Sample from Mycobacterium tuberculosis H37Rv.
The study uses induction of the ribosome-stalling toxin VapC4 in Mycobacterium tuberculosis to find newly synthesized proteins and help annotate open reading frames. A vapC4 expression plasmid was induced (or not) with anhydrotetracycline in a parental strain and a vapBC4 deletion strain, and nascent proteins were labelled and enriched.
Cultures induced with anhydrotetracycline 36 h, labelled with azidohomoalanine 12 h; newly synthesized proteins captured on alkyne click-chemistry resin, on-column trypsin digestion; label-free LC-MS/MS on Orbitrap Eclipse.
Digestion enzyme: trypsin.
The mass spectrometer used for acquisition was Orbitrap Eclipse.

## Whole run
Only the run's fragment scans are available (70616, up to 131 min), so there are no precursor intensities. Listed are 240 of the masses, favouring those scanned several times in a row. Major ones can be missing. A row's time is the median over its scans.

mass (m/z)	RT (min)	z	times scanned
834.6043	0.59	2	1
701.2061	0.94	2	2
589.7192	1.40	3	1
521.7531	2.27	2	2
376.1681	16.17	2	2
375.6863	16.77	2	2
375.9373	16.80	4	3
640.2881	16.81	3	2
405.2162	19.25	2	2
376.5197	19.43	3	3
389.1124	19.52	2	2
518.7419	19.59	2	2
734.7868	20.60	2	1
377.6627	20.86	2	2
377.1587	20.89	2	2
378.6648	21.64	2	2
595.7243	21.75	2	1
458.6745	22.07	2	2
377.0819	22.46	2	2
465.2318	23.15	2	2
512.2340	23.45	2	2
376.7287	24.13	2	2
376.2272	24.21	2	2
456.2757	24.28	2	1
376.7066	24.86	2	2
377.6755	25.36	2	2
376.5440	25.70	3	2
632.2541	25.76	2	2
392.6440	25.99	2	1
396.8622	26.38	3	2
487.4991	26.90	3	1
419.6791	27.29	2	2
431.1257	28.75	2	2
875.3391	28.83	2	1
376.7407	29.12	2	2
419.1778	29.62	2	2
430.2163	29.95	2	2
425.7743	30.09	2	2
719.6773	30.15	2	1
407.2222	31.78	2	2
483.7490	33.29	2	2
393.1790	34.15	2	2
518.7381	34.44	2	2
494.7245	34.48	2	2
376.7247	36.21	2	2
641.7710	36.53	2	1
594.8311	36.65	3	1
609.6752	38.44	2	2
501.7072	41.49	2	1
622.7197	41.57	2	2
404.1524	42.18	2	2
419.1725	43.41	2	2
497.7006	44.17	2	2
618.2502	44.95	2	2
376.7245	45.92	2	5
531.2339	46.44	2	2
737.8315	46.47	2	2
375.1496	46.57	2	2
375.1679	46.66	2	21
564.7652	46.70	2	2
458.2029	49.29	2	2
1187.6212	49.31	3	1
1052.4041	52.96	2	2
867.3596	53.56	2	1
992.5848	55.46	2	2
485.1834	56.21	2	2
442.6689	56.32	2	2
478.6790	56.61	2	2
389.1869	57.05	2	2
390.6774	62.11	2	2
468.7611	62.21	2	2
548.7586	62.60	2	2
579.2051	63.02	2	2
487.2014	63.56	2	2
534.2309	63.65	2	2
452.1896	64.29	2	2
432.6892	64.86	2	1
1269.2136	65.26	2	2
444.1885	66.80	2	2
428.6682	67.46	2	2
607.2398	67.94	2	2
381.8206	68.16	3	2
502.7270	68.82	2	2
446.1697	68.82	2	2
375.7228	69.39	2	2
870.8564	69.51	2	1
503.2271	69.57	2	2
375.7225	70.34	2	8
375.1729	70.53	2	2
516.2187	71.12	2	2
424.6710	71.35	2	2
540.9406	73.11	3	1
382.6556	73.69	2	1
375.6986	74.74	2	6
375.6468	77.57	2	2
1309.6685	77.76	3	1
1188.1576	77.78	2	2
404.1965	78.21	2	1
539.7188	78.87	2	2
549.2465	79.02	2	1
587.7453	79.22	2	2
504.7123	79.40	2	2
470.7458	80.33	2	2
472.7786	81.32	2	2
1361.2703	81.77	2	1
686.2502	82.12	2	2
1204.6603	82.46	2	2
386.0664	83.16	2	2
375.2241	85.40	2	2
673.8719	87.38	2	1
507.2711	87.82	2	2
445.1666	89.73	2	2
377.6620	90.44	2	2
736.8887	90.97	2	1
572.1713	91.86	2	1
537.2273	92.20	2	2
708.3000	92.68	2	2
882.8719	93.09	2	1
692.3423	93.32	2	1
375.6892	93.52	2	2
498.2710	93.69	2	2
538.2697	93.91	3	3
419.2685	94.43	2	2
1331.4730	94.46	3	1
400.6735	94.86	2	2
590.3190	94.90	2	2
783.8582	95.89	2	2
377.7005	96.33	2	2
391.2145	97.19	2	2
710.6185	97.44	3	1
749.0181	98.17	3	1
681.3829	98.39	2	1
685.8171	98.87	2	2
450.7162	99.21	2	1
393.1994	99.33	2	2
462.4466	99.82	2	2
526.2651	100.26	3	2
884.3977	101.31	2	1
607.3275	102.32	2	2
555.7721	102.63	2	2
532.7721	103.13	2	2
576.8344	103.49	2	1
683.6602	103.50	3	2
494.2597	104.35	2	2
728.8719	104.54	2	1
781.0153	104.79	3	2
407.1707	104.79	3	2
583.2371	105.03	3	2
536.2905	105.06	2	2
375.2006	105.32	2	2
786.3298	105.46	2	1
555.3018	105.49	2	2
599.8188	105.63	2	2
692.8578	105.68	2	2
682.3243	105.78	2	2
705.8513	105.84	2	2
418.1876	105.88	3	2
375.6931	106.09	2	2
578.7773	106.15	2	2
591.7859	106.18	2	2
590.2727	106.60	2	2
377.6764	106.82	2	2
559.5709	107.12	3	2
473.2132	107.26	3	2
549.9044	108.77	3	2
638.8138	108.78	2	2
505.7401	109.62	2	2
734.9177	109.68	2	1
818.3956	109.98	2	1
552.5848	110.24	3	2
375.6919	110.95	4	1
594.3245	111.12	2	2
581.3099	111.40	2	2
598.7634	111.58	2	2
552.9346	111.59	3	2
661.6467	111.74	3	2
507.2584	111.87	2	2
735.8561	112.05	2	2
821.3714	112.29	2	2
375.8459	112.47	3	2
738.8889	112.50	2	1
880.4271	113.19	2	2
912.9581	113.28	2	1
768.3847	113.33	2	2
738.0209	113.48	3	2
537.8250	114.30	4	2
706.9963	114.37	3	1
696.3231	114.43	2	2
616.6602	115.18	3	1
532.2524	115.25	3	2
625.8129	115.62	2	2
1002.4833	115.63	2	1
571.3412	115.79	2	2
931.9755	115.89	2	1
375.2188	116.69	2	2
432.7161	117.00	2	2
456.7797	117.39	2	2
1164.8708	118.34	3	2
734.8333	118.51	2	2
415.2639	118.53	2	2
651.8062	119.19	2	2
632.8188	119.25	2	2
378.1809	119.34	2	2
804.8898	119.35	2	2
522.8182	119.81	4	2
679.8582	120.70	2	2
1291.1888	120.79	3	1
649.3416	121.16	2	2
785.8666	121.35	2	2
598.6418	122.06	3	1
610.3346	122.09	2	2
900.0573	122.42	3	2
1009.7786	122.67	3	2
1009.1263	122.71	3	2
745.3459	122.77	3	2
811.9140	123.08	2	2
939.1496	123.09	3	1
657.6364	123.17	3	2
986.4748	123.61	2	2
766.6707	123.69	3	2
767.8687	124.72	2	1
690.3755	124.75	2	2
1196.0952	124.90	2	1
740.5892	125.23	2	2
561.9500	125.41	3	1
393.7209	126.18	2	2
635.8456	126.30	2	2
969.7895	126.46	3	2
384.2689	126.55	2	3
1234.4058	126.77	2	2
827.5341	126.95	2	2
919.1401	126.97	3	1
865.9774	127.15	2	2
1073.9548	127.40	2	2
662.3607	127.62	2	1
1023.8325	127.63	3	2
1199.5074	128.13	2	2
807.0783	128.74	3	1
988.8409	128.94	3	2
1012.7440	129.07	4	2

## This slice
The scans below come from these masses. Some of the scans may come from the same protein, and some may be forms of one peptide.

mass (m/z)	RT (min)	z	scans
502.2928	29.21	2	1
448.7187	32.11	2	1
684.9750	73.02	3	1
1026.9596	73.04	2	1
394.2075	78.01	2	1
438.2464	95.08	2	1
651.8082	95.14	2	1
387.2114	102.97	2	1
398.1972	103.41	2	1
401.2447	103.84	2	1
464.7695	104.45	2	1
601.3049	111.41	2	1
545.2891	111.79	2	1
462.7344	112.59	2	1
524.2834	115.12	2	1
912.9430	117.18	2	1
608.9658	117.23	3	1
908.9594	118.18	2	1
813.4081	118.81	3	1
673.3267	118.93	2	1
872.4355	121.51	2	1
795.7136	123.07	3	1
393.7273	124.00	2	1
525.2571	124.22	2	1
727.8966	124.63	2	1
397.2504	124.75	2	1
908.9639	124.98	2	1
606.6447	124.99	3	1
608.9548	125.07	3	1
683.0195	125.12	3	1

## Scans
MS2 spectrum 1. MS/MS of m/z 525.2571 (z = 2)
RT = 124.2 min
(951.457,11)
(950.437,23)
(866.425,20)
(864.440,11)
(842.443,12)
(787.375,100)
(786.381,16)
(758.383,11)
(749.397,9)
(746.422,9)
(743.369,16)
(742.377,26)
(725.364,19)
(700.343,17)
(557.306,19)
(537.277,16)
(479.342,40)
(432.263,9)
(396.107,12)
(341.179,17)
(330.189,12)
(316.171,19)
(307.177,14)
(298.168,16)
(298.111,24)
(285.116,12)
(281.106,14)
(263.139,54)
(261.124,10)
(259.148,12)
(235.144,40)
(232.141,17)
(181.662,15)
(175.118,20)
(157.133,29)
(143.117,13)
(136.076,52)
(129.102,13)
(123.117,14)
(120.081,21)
Match: VYSYW[+3.9949]ATR, 0.85
From: GDP-mannose 4,6-dehydratase (gmdA, P71790)
Peak assignments: Y immonium 136.08; y(1) 175.12; a(2) 235.14; b(2) 263.14; y(4) 537.28; y(5) 700.34; y(6) 787.38; y(7) 950.44

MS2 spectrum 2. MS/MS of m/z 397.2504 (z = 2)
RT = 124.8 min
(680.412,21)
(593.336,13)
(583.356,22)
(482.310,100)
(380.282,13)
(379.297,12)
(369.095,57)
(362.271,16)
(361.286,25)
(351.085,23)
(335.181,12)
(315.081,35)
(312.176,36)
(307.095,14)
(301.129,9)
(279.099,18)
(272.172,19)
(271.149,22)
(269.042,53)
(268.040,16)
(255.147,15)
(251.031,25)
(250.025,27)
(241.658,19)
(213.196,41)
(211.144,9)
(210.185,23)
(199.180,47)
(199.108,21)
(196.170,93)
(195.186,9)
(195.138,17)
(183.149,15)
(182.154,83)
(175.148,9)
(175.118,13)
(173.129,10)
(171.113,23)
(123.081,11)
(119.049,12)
Match: IPTPIPR, 0.99
From: Aspartate--tRNA(Asp/Asn) ligase (aspS, P9WFW3)
Peak assignments: y(1) 175.12; a(2) 183.15; b(2) 211.14; y(4) 2+ 241.66; y(2)-NH3 255.15; y(2) 272.17; y(4) 482.31; y(5) 583.36; y(6) 680.41

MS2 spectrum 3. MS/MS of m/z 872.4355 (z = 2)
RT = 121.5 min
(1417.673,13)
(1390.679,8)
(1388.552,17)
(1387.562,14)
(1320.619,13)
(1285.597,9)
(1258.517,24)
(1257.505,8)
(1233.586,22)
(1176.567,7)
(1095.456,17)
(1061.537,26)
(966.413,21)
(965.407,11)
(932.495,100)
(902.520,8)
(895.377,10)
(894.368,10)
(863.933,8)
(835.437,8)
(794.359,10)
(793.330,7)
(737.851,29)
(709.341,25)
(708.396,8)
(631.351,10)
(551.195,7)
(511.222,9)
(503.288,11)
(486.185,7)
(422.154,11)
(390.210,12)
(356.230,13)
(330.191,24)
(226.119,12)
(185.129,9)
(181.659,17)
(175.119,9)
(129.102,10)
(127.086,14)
Match: VGIGPSGDEPGFQLSQR, 0.99
From: Pup deamidase/depupylase (dop, P9WNU9)
Peak assignments: a(2) 129.10; y(1) 175.12; y(3) 390.21; internal PSGDE 486.19; y(4) 503.29; y(5) 631.35; y(13) 2+ 709.34; y(14) 2+ 737.85; b(9)-H2O 794.36; y(7) 835.44; p-NH3 2+ 863.93; y(8) 932.50; y(9) 1061.54; y(10) 1176.57; y(11) 1233.59; y(12) 1320.62; y(13) 1417.67

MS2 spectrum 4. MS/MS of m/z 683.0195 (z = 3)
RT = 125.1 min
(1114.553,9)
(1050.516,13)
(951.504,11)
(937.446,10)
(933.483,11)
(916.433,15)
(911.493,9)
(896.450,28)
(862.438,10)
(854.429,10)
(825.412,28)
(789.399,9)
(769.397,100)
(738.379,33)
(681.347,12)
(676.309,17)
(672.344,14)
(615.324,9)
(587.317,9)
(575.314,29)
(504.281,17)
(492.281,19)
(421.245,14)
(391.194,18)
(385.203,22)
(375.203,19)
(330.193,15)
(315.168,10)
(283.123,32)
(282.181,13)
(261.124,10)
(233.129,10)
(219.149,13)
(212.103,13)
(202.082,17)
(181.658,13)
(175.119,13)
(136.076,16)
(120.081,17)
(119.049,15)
Match: VFQAPYVGAVVM[+15.9949]PGGASQPR, 0.90
From: Aspartate--tRNA(Asp/Asn) ligase (aspS, P9WFW3)
Peak assignments: F immonium 120.08; Y immonium 136.08; y(1) 175.12; internal PGG 212.10; a(2) 219.15; b(3) 375.20; y(8) 2+ 385.20; internal PYVGAV 587.32; y(6) 615.32; y(7) 672.34; y(8) 769.40; b(8) 862.44; y(9) 916.43; b(9) 933.48; y(10)-CH4SO 951.50

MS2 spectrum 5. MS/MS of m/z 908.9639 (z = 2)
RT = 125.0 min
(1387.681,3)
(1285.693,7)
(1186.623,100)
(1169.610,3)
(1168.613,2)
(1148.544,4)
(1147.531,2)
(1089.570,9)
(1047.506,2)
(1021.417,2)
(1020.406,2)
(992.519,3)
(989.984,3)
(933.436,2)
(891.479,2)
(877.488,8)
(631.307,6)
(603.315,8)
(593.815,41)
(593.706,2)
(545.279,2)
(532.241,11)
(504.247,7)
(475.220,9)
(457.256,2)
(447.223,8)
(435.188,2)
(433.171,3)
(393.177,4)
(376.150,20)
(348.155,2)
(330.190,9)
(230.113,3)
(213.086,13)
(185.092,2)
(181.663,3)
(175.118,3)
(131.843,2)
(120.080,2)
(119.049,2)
Match: GVPDYVPPDSAQFVAVR, 0.90
From: Histidine--tRNA ligase (hisS, P9WFV5)
Peak assignments: F immonium 120.08; y(1) 175.12; internal PD-CO 185.09; internal PD 213.09; internal PDY 376.15; internal VPDY 475.22; a(5) 504.25; b(5) 532.24; y(11) 2+ 593.82; a(6) 603.32; b(6) 631.31; y(8) 877.49; y(9) 992.52; y(10) 1089.57; y(11)-H2O 1168.61; y(11)-H2O isotope 1169.61; y(11) 1186.62; y(12) 1285.69

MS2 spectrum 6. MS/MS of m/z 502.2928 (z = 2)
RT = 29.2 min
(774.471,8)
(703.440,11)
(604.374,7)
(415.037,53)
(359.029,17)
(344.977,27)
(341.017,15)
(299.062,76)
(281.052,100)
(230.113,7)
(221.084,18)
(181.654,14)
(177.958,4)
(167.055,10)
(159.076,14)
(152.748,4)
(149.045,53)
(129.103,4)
Match: TGAAVTDIKK, 0.90
From: Malate dehydrogenase (mdh, P9WK13)
Peak assignments: y(1)-H2O 129.10; b(2) 159.08; b(3) 230.11; y(5) 604.37; y(6) 703.44; y(7) 774.47

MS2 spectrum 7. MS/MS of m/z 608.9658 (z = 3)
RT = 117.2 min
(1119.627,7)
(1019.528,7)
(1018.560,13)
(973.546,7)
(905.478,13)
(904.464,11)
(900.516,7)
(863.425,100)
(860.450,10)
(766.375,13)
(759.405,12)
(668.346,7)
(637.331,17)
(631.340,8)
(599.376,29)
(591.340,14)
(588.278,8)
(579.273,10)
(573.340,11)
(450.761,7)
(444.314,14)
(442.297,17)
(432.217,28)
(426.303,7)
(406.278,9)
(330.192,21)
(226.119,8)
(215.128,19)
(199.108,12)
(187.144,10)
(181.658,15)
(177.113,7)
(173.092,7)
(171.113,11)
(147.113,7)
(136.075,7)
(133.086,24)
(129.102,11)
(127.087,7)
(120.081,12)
Match: TAAEFASQGVPEDLAYR, 0.90
From: NAD-specific glutamate dehydrogenase (gdh, O53203)
Peak assignments: F immonium 120.08; Y immonium 136.08; b(2) 173.09; b(3)-H2O 226.12; y(7) 2+ 432.22; y(5) 637.33; y(6) 766.38; y(7) 863.43

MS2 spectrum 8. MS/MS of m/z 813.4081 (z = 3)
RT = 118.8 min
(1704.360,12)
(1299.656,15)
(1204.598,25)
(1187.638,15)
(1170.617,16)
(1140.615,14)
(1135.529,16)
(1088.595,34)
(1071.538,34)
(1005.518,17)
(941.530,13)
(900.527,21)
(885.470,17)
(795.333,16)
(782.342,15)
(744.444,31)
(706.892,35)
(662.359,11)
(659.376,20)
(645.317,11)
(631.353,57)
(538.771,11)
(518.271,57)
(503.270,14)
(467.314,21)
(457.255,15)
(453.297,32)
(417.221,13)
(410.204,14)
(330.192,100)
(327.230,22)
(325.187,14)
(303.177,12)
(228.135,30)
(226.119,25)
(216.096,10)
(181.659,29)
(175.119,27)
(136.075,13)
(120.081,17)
Match: SAGPPPVVDADEVGAANM[+15.9949]ILTNGAR, 0.99
From: Pup deamidase/depupylase (dop, P9WNU9)
Peak assignments: y(1) 175.12; b(3) 216.10; internal AGP 226.12; internal VGA 228.14; y(3) 303.18; b(5) 410.20; y(4) 417.22; y(9) 2+ 503.27; y(5) 518.27; y(10) 2+ 538.77; y(6) 631.35; y(7) 744.44; y(9) 1005.52; b(12) 1135.53; y(12)-CH4SO 1140.62; y(12) 1204.60

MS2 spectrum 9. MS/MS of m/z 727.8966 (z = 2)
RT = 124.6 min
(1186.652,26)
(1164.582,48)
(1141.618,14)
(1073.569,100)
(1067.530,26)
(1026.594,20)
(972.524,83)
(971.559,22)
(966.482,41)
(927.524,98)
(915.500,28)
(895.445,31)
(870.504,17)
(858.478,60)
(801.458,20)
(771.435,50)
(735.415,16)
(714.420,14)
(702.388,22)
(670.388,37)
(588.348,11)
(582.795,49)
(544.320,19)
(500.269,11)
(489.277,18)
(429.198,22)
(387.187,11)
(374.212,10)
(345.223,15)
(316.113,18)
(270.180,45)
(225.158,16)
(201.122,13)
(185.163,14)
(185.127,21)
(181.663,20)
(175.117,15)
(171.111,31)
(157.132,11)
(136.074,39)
Match: IAEDVGVTPIDAVR, 0.99
From: NAD-specific glutamate dehydrogenase (gdh, O53203)
Peak assignments: a(2) 157.13; y(1) 175.12; b(2) 185.13; internal AED 316.11; y(3) 345.22; b(4) 429.20; y(6) 670.39; y(7) 771.44; y(8) 870.50; y(9) 927.52; y(10) 1026.59; y(11) 1141.62
Apparently also in the isolation window: VAVITGGGSGIGLAAGR [z=2] - b(2) 171.11; b(3) 270.18; y(4) 374.21; y(6) 544.32; y(8) 714.42; y(9) 801.46; y(10) 858.48; y(11) 915.50; y(12) 972.52; y(13) 1073.57; y(14) 1186.65

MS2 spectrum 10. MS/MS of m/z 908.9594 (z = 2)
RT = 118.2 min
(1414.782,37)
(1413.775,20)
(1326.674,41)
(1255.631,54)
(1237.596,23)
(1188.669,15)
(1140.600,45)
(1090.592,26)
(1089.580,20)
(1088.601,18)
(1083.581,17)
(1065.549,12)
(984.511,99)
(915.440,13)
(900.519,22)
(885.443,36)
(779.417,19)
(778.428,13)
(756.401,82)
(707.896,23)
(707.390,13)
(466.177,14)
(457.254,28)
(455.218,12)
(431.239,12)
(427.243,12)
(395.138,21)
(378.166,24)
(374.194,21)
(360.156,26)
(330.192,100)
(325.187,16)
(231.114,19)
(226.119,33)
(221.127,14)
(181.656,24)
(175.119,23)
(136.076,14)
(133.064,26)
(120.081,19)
Match: FTELADGVVEPVEQQR, 0.99
From: 2-methylcitrate dehydratase (prpD, O06582)
Peak assignments: F immonium 120.08; y(1) 175.12; a(2) 221.13; b(2)-H2O 231.11; b(3)-H2O 360.16; b(3) 378.17; y(3) 431.24; y(6) 756.40; y(7) 885.44; y(8) 984.51; y(9) 1083.58; y(10) 1140.60; y(11) 1255.63; y(12) 1326.67

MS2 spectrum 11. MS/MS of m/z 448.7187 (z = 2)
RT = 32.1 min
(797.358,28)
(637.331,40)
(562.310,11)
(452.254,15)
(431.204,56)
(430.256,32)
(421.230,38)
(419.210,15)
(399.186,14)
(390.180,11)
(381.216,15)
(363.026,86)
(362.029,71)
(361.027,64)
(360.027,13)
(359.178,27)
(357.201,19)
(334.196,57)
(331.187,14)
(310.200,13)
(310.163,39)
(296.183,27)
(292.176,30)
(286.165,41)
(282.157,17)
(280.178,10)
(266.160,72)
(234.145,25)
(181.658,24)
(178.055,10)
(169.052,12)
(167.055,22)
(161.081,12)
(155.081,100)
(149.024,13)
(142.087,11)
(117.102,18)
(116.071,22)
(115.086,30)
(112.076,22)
Match: VC[+57.0215]GGAAFSK, 0.99
From: Acyl-CoA dehydrogenase fadE16 (ERS007681_00198, A0A654T4K6)
Peak assignments: y(2) 234.15; y(7)-H2O 2+ 310.16; y(3) 381.22; y(8)-H2O 2+ 390.18; y(8) 2+ 399.19; y(4) 452.25; y(7) 637.33; y(8) 797.36

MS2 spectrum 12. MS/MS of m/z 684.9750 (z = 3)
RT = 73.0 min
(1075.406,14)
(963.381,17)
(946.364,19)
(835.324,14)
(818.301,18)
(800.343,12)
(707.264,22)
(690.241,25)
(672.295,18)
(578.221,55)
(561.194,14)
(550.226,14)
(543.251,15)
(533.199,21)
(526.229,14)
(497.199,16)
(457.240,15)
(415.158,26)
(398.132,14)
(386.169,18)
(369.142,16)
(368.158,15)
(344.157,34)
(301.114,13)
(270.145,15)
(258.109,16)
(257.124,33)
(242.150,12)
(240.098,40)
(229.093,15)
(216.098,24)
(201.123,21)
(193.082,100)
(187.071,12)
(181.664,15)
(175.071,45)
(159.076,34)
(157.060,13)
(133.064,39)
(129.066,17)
Match: DANNYEQQEQASQQILSS, 0.90
From: ESAT-6-like protein EsxK (esxK, P9WNJ7) (or a close relative)
Peak assignments: a(2) 159.08; y(2)-H2O 175.07; b(2) 187.07; y(2) 193.08; internal LS 201.12; internal SQ 216.10; internal NN 229.09; internal EQ-H2O 240.10; internal QI 242.15; internal QQ 257.12; internal EQ 258.11; b(3) 301.11; internal SQQ 344.16; internal EQQ-H2O 368.16; internal EQQ 386.17; b(4)-NH3 398.13; b(4) 415.16; internal SQQI 457.24; a(5) 550.23; b(5)-NH3 561.19; b(5) 578.22; b(6)-NH3 690.24; b(6) 707.26; b(7)-NH3 818.30; b(7) 835.32; b(8)-NH3 946.36; b(8) 963.38; b(9)-NH3 1075.41

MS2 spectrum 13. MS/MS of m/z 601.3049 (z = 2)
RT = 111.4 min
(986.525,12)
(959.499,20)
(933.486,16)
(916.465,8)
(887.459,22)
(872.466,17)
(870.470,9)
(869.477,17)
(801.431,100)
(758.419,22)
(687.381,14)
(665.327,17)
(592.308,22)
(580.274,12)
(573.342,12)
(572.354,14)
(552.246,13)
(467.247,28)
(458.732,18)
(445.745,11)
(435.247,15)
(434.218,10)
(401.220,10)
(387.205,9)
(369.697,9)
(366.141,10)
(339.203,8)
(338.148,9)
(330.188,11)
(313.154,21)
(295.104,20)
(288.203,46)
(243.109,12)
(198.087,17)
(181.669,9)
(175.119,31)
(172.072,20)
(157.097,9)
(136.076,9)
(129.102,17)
Match: GNASAPMAVDIR, 0.99
From: Acyl-CoA dehydrogenase fadE16 (ERS007681_00198, A0A654T4K6)
Peak assignments: b(2) 172.07; y(1) 175.12; b(3) 243.11; y(2) 288.20; y(7) 2+ 401.22; y(7) 801.43; y(8) 872.47; y(9) 959.50

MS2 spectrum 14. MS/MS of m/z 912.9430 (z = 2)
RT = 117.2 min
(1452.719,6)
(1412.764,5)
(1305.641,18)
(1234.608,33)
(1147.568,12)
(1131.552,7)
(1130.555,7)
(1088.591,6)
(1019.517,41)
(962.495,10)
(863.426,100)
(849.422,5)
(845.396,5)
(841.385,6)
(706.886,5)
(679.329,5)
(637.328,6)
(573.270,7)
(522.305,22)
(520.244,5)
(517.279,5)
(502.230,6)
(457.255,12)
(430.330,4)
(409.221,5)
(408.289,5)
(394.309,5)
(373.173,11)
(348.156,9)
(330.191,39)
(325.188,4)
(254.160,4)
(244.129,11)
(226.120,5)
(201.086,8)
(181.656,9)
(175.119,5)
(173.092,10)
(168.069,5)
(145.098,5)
Same neutral mass as scan 7, at another charge and at about the same time. Recurring here: scan 7's b(2), y(5) and y(7).
Match: TAAEFASQGVPEDLAYR, 0.99
From: NAD-specific glutamate dehydrogenase (gdh, O53203)
Peak assignments: a(2) 145.10; b(2) 173.09; y(1) 175.12; internal AE 201.09; b(3)-H2O 226.12; b(3) 244.13; internal AEF 348.16; b(4) 373.17; y(3) 409.22; b(5)-H2O 502.23; b(5) 520.24; y(4) 522.31; b(6)-H2O 573.27; y(5) 637.33; y(7) 863.43; y(8) 962.50; y(9) 1019.52; y(10)-NH3 1130.56; y(10)-NH3 isotope 1131.55; y(10) 1147.57; y(11) 1234.61; y(12) 1305.64; y(13) 1452.72

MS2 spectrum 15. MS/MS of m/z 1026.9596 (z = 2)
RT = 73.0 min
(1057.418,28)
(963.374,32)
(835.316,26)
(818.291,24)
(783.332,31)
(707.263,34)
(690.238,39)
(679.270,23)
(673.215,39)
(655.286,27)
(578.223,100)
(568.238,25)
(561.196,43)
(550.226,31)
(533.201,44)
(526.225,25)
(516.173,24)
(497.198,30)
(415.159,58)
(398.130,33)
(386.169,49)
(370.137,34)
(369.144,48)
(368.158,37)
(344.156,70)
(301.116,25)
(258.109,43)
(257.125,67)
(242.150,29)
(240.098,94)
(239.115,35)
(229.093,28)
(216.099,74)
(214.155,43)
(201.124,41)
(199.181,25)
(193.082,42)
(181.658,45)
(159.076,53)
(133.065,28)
The same neutral mass as scan 12, at another charge and at about the same time. The peaks in common include scan 12's b(3), b(4), b(5), b(6), b(7), b(8) and y(2).
Match: DANNYEQQEQASQQILSS, 0.90
From: ESAT-6-like protein EsxK (esxK, P9WNJ7) (or a close relative)
Peak assignments: a(2) 159.08; y(2) 193.08; b(3) 301.12; internal SQQ 344.16; internal EQQ-H2O 368.16; internal EQQ 386.17; b(4)-NH3 398.13; b(4) 415.16; a(5) 550.23; b(5)-NH3 561.20; b(5) 578.22; a(6) 679.27; b(6)-NH3 690.24; b(6) 707.26; b(7)-NH3 818.29; b(7) 835.32; b(8) 963.37

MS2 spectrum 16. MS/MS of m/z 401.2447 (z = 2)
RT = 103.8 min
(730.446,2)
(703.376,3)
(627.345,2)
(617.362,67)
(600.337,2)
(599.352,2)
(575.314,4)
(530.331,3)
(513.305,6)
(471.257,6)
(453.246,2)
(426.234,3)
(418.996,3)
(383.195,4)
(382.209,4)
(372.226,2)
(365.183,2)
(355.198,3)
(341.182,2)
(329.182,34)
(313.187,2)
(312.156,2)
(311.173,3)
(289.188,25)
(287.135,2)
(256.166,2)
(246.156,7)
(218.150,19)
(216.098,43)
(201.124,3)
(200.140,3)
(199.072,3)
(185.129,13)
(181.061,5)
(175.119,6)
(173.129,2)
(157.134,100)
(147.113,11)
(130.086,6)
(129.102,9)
Match: AISQLAAK, 0.99
From: Malate dehydrogenase (mdh, P9WK13)
Peak assignments: y(1)-H2O 129.10; y(1)-NH3 130.09; y(1) 147.11; a(2) 157.13; b(2) 185.13; y(2)-H2O 200.14; y(2)-NH3 201.12; internal SQ 216.10; y(2) 218.15; internal LAA 256.17; y(3) 289.19; internal ISQ-H2O 311.17; internal QLA 313.19; internal ISQ 329.18; b(4)-H2O 382.21; b(4)-NH3 383.20; b(5) 513.31; y(5) 530.33; y(6)-H2O 599.35; y(6)-NH3 600.34; y(6) 617.36; y(7) 730.45

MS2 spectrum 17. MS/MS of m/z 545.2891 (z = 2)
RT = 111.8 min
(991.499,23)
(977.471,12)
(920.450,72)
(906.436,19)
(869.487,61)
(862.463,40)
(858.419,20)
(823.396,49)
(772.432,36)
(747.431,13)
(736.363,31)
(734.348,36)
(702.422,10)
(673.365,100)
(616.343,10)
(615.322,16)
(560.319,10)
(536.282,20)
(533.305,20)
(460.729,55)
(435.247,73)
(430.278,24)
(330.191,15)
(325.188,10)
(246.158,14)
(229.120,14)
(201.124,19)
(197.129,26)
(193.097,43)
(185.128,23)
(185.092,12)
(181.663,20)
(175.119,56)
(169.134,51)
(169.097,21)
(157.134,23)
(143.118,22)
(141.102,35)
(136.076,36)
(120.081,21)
Match: GYPVQDLAAR, 0.99
From: 2-methylcitrate synthase (prpC, I6Y9Q3)
Peak assignments: Y immonium 136.08; y(1) 175.12; a(2) 193.10; y(2) 246.16; internal PVQ 325.19; y(4) 430.28; y(8) 2+ 435.25; p-H2O 2+ 536.28; y(6) 673.37; y(7) 772.43; y(8) 869.49

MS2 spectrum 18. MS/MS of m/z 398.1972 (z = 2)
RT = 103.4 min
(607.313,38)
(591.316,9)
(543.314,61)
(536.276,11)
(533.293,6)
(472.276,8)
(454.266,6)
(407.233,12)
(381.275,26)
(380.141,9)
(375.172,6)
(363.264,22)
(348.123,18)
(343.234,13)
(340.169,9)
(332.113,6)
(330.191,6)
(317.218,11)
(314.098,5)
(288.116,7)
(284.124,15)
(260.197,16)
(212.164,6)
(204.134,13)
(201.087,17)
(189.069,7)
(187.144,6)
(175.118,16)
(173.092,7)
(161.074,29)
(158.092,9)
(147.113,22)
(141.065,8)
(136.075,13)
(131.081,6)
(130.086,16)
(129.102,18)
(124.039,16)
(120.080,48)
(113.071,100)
Match: FDTDIGK, 0.99
From: Acyl-CoA dehydrogenase fadE16 (ERS007681_00198, A0A654T4K6)
Peak assignments: F immonium 120.08; y(1)-H2O 129.10; y(1)-NH3 130.09; y(1) 147.11; y(2) 204.13; y(3) 317.22; y(5) 533.29

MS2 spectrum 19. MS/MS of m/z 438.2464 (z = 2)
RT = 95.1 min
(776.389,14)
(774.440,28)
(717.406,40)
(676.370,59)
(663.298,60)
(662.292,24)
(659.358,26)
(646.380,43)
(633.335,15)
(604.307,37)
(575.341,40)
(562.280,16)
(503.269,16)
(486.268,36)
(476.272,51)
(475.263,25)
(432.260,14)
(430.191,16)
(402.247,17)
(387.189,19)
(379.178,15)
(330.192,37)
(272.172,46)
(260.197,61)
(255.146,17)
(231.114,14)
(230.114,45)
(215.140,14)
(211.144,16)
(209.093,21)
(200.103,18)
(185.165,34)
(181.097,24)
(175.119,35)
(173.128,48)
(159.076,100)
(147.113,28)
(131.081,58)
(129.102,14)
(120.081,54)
Against scan 6, this peptide measures about 128.09 Da lighter. Shared peaks include that scan's b(2) and b(3). Shifted by that mass: that scan's y(5) to 476.27 (y(4) here), y(6) to 575.34 (y(5) here), y(7) to 646.38 (y(6) here).
Match: TGAAVTDIK, 0.99
From: Malate dehydrogenase (mdh, P9WK13)
Peak assignments: y(1)-H2O 129.10; a(2) 131.08; y(1) 147.11; b(2) 159.08; internal GAA 200.10; b(3) 230.11; b(3) isotope 231.11; y(2) 260.20; internal AVTD 387.19; y(4) 476.27; y(5) 575.34; y(6) 646.38; y(7) 717.41; y(8) 774.44

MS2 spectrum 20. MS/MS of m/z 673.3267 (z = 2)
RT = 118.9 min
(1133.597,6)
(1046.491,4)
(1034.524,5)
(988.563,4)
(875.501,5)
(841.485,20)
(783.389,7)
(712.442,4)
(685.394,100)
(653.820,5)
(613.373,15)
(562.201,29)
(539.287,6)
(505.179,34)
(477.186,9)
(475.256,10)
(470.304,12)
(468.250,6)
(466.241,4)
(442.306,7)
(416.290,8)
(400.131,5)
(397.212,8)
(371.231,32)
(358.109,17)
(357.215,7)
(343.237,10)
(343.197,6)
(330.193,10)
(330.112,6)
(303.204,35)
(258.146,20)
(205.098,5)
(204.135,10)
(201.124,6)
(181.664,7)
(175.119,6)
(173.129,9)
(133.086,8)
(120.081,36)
Match: C[+39.9949]DVFGVPLGEAAK, 0.40
From: Histidine--tRNA ligase (hisS, P9WFV5), if the peptide is right
Peak assignments: F immonium 120.08; y(2)-NH3 201.12; internal FG 205.10; a(3) 330.11; y(7) 2+ 343.20; b(3) 358.11; internal PLGE 397.21; internal PLGEA 468.25; y(5) 475.26; a(4) 477.19; b(4) 505.18; internal PLGEAA 539.29; b(5) 562.20; y(7) 685.39; y(9) 841.49; y(10) 988.56

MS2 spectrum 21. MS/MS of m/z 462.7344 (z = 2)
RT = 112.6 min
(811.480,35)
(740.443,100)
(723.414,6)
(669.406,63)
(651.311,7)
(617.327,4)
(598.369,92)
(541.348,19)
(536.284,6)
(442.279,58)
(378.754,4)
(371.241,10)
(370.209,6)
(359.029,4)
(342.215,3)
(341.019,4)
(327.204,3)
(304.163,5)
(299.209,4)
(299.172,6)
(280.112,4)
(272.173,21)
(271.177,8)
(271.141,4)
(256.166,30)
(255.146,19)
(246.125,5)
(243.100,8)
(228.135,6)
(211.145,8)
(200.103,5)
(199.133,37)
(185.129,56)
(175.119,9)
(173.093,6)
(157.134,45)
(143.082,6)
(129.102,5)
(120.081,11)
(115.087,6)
Match: FNELVM[+15.9949]R, 0.60
From: NAD-specific glutamate dehydrogenase (gdh, O53203), if the peptide is right
Peak assignments: F immonium 120.08; y(1) 175.12
Apparently also in the isolation window: LAAAGVAVPR [z=2] - b(2) 185.13; b(3) 256.17; y(2) 272.17; b(4) 327.20; y(3) 371.24; y(4) 442.28; y(5) 541.35; y(6) 598.37; y(7) 669.41; y(8) 740.44; y(9) 811.48

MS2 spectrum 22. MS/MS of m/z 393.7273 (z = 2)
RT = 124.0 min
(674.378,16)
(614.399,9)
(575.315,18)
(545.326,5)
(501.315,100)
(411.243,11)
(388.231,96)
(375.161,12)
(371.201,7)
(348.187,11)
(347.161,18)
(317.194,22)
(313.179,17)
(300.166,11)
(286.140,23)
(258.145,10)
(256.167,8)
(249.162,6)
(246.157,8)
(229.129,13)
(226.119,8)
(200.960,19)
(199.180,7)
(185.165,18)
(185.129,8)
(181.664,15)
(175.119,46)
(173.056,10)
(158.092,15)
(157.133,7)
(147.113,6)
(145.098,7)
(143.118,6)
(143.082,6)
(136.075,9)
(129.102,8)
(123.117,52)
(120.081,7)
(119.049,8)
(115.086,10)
Match: DGLLAAAR, 0.99
From: Histidine--tRNA ligase (hisS, P9WFV5)
Peak assignments: internal AA-CO 115.09; internal AA 143.08; internal LA-CO 157.13; y(1)-NH3 158.09; b(2) 173.06; y(1) 175.12; internal LA 185.13; y(2)-NH3 229.13; y(2) 246.16; internal LAA 256.17; a(3) 258.15; b(3) 286.14; y(3)-NH3 300.17; y(3) 317.19; y(4)-NH3 371.20; y(4) 388.23; y(5) 501.32; y(6) 614.40

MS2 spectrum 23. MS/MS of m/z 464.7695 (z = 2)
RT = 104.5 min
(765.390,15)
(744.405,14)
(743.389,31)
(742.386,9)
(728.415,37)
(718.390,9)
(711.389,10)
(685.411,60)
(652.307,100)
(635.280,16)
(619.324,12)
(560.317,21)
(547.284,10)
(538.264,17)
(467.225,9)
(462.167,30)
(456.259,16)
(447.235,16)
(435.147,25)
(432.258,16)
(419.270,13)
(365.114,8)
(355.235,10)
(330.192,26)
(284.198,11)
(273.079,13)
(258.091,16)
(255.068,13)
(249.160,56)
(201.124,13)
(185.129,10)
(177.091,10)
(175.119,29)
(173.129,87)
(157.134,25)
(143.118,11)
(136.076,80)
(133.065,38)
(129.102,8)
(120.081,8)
Match: LADRIGGAR, 0.25
From: Nitrate/nitrite transporter (narU, P95224), if the peptide is right
Peak assignments: a(2) 157.13; y(1) 175.12; b(2) 185.13; b(4) 456.26; y(7) 744.41
Apparently also in the isolation window: GLIALPC[+57.0215]GE [z=2] - b(3) 284.20; b(4) 355.24; y(3) 365.11; y(4) 462.17

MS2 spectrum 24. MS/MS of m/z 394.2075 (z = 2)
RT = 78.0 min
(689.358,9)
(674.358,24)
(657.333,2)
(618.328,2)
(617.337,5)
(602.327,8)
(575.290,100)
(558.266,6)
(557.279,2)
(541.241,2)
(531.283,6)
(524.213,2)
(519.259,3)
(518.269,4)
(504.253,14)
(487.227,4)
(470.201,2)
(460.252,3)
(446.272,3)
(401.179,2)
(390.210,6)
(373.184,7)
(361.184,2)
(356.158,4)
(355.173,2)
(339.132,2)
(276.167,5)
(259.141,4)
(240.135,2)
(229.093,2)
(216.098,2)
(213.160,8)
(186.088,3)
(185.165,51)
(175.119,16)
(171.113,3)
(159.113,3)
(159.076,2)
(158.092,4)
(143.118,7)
Match: ANAENIR, 0.55
From: Riboflavin biosynthesis protein RibBA (ribBA, P9WHF1), if the peptide is right
Peak assignments: a(2) 158.09; y(1) 175.12; b(2) 186.09; y(4) 531.28; y(5) 602.33
Apparently also in the isolation window: LVANNTR [z=2] - b(2) 213.16; y(2) 276.17; y(3) 390.21; y(4) 504.25; y(5) 575.29; y(6) 674.36

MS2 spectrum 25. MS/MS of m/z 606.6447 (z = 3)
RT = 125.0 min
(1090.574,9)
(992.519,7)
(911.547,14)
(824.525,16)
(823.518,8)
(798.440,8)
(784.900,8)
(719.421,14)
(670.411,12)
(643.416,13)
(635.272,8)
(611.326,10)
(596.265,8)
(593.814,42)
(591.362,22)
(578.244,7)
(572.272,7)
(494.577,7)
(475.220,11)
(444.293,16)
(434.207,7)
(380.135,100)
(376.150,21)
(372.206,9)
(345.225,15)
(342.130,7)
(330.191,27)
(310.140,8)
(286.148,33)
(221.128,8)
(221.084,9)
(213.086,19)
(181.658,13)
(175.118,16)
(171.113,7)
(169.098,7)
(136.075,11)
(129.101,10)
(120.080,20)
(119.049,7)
Match: GVPDYVPPDSAQFVAVR via the M+1 peak, 0.90
From: Histidine--tRNA ligase (hisS, P9WFV5)
Peak assignments: F immonium 120.08; a(2) 129.10; Y immonium 136.08; y(1) 175.12; internal PPD 310.14; y(3) 345.23; internal PDY 376.15; internal SAQF 434.21; y(4) 444.29; internal VPDY 475.22; internal PDYVP 572.27; y(5) 591.36; y(11) 2+ 593.81; internal PPDSAQ 596.27; y(6) 719.42; y(9) 992.52

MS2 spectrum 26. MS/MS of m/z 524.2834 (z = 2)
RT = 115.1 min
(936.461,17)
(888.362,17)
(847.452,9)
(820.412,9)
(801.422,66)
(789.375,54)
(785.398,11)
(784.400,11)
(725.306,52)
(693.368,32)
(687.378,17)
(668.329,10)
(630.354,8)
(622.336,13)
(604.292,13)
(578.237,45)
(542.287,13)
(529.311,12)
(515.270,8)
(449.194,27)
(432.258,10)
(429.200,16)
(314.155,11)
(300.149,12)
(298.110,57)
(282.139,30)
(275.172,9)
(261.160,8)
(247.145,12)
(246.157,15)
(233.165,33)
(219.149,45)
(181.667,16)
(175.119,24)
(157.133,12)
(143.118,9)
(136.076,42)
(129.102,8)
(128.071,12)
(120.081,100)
Match: FVNGTSGPLR, 0.99
From: Conserved hypothetical Mce associated alanine and valine rich protein (Rv3493c, I6X7G4)
Peak assignments: F immonium 120.08; y(1) 175.12; a(2) 219.15; b(2) 247.15; y(5) 529.31; y(6) 630.35; y(7) 687.38; y(8)-NH3 784.40; y(8) 801.42
Apparently also in the isolation window: GSPTTELYFENC[+57.0215]R [z=3] - y(3) 449.19; y(4) 578.24; y(5) 725.31; y(6) 888.36

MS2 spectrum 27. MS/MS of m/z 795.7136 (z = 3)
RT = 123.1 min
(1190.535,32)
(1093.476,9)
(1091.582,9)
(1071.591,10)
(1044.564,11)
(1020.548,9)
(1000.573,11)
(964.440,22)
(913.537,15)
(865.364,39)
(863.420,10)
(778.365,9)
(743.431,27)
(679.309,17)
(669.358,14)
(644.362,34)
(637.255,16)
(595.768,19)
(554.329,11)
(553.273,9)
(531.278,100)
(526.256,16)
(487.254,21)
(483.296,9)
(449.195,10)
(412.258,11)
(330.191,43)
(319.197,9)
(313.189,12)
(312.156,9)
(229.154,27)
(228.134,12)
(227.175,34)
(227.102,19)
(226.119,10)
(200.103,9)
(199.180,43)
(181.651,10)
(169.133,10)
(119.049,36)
Match: IAQVAADPVDVDPEVADMVC[+57.0215]NR via the M+1 peak, 0.99
From: 2-methylcitrate dehydratase (prpD, O06582)
Peak assignments: internal DPV 312.16; b(3) 313.19; b(4) 412.26; y(3) 449.20; b(5) 483.30; internal PVDVD 526.26; b(6) 554.33; y(10) 2+ 595.77; b(7) 669.36; y(5) 679.31; y(7) 865.36; y(8) 964.44; y(9) 1093.48; y(10) 1190.54

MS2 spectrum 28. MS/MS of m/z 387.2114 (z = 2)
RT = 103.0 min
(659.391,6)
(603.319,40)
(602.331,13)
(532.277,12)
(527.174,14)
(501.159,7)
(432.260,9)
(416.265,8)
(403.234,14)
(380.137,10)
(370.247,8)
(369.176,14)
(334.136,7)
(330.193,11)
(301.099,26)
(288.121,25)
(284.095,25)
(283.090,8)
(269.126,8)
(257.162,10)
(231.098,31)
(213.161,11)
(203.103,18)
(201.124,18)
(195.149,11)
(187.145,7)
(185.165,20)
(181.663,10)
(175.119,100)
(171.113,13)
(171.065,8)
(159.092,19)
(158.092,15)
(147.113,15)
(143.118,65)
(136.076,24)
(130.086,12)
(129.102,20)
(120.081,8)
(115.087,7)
Match: GLAEVER, 0.95
From: NAD-specific glutamate dehydrogenase (gdh, O53203)
Peak assignments: a(2) 143.12; y(1)-NH3 158.09; b(2) 171.11; y(1) 175.12; y(3) 403.23; y(4) 532.28; y(5) 603.32

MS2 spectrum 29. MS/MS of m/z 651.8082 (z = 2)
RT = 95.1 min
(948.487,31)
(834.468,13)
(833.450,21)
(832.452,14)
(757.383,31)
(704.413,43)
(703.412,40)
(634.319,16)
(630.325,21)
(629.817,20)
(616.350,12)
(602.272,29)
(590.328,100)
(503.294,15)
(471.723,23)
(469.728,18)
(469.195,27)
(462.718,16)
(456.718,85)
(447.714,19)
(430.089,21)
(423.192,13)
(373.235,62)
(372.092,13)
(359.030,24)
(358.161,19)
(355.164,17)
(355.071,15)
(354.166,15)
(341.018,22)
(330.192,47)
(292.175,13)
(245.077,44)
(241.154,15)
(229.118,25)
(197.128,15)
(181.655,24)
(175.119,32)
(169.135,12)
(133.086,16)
Match: none found

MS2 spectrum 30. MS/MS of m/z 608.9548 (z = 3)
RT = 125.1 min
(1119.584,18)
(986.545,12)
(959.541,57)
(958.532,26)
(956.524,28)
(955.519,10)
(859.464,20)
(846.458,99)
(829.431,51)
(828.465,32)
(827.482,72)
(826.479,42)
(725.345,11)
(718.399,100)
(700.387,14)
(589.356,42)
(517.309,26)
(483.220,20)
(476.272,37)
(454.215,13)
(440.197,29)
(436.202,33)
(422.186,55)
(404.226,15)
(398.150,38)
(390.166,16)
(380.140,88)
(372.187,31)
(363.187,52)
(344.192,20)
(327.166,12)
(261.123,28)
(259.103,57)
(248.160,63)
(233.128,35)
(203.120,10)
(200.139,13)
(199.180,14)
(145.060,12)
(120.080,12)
Match: M[+15.9949]LQTDEPDDFVLATGR via the M+1 peak, 0.50
From: GDP-mannose 4,6-dehydratase (gmdA, P71790), if the peptide is right
Peak assignments: F immonium 120.08; a(2) 233.13; b(2) 261.12; y(4) 404.23; y(5) 517.31

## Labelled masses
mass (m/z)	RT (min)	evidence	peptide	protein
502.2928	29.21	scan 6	TGAAVTDIKK	mdh
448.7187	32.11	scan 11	VC[+57.0215]GGAAFSK	Acyl-CoA dehydrogenase fadE16 (A0A654T4K6)
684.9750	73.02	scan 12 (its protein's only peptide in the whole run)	DANNYEQQEQASQQILSS	esxK (or a close relative) (rests on one peptide)
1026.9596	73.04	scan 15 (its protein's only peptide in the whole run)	DANNYEQQEQASQQILSS	esxK (or a close relative) (rests on one peptide)
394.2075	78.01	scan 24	ANAENIR (uncertain)	ribBA, if the peptide is right
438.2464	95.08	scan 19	TGAAVTDIK	mdh
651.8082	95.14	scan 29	unknown	-
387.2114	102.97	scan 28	GLAEVER	gdh
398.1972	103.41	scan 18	FDTDIGK	Acyl-CoA dehydrogenase fadE16 (A0A654T4K6)
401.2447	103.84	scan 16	AISQLAAK	mdh
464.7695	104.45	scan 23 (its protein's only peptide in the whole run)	LADRIGGAR (only a guess)	narU, if the peptide is right (rests on one peptide)
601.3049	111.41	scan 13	GNASAPMAVDIR	Acyl-CoA dehydrogenase fadE16 (A0A654T4K6)
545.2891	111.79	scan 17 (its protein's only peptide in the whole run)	GYPVQDLAAR	prpC (rests on one peptide)
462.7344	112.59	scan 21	FNELVM[+15.9949]R (uncertain)	gdh, if the peptide is right
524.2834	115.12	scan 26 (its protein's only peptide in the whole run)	FVNGTSGPLR	Conserved hypothetical Mce associated alanine and valine rich protein (I6X7G4) (rests on one peptide)
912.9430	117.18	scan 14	TAAEFASQGVPEDLAYR	gdh
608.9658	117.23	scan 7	TAAEFASQGVPEDLAYR	gdh
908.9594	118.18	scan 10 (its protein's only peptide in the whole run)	FTELADGVVEPVEQQR	prpD (rests on one peptide)
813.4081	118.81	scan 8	SAGPPPVVDADEVGAANM[+15.9949]ILTNGAR	dop
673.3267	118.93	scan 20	C[+39.9949]DVFGVPLGEAAK (only a guess)	hisS, if the peptide is right
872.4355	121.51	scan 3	VGIGPSGDEPGFQLSQR	dop
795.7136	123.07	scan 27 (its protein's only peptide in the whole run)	IAQVAADPVDVDPEVADMVC[+57.0215]NR via the M+1 peak	prpD (rests on one peptide)
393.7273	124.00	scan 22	DGLLAAAR	hisS
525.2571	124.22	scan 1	VYSYW[+3.9949]ATR	gmdA
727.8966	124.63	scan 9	IAEDVGVTPIDAVR	gdh
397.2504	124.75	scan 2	IPTPIPR	aspS
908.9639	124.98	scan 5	GVPDYVPPDSAQFVAVR	hisS
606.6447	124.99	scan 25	GVPDYVPPDSAQFVAVR via the M+1 peak	hisS
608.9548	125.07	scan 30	M[+15.9949]LQTDEPDDFVLATGR via the M+1 peak (only a guess)	gmdA, if the peptide is right
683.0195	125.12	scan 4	VFQAPYVGAVVM[+15.9949]PGGASQPR	aspS

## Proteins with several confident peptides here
- Scans 2 and 4: 2 peptides of Aspartate--tRNA(Asp/Asn) ligase (aspS, P9WFW3). These scans cover residues 265-271 and 308-327 of its 594 residues.
- Scans 3 and 8: 2 peptides of Pup deamidase/depupylase (dop, P9WNU9). These scans cover residues 67-91 and 190-206 of its 505 residues.
- Scans 5, 22 and 25: 2 peptides of Histidine--tRNA ligase (hisS, P9WFV5). These scans cover residues 12-36 of its 423 residues. Scan 20 may belong here too.
- Scans 6, 16 and 19: 3 peptides of Malate dehydrogenase (mdh, P9WK13). These scans cover residues 164-181 of its 329 residues.
- Scans 7, 9, 14 and 28: 3 peptides of NAD-specific glutamate dehydrogenase (gdh, O53203). These scans cover residues 170-176, 1361-1374 and 1463-1479 of its 1624 residues. Scan 21 may belong here too.
- Scans 10 and 27: 2 peptides of 2-methylcitrate dehydratase (prpD, O06582). These scans cover residues 50-71 and 471-486 of its 526 residues.
- Scans 11, 13 and 18: 3 peptides of Acyl-CoA dehydrogenase fadE16 (ERS007681_00198, A0A654T4K6). These scans cover residues 193-204, 327-335 and 522-528 of its 649 residues.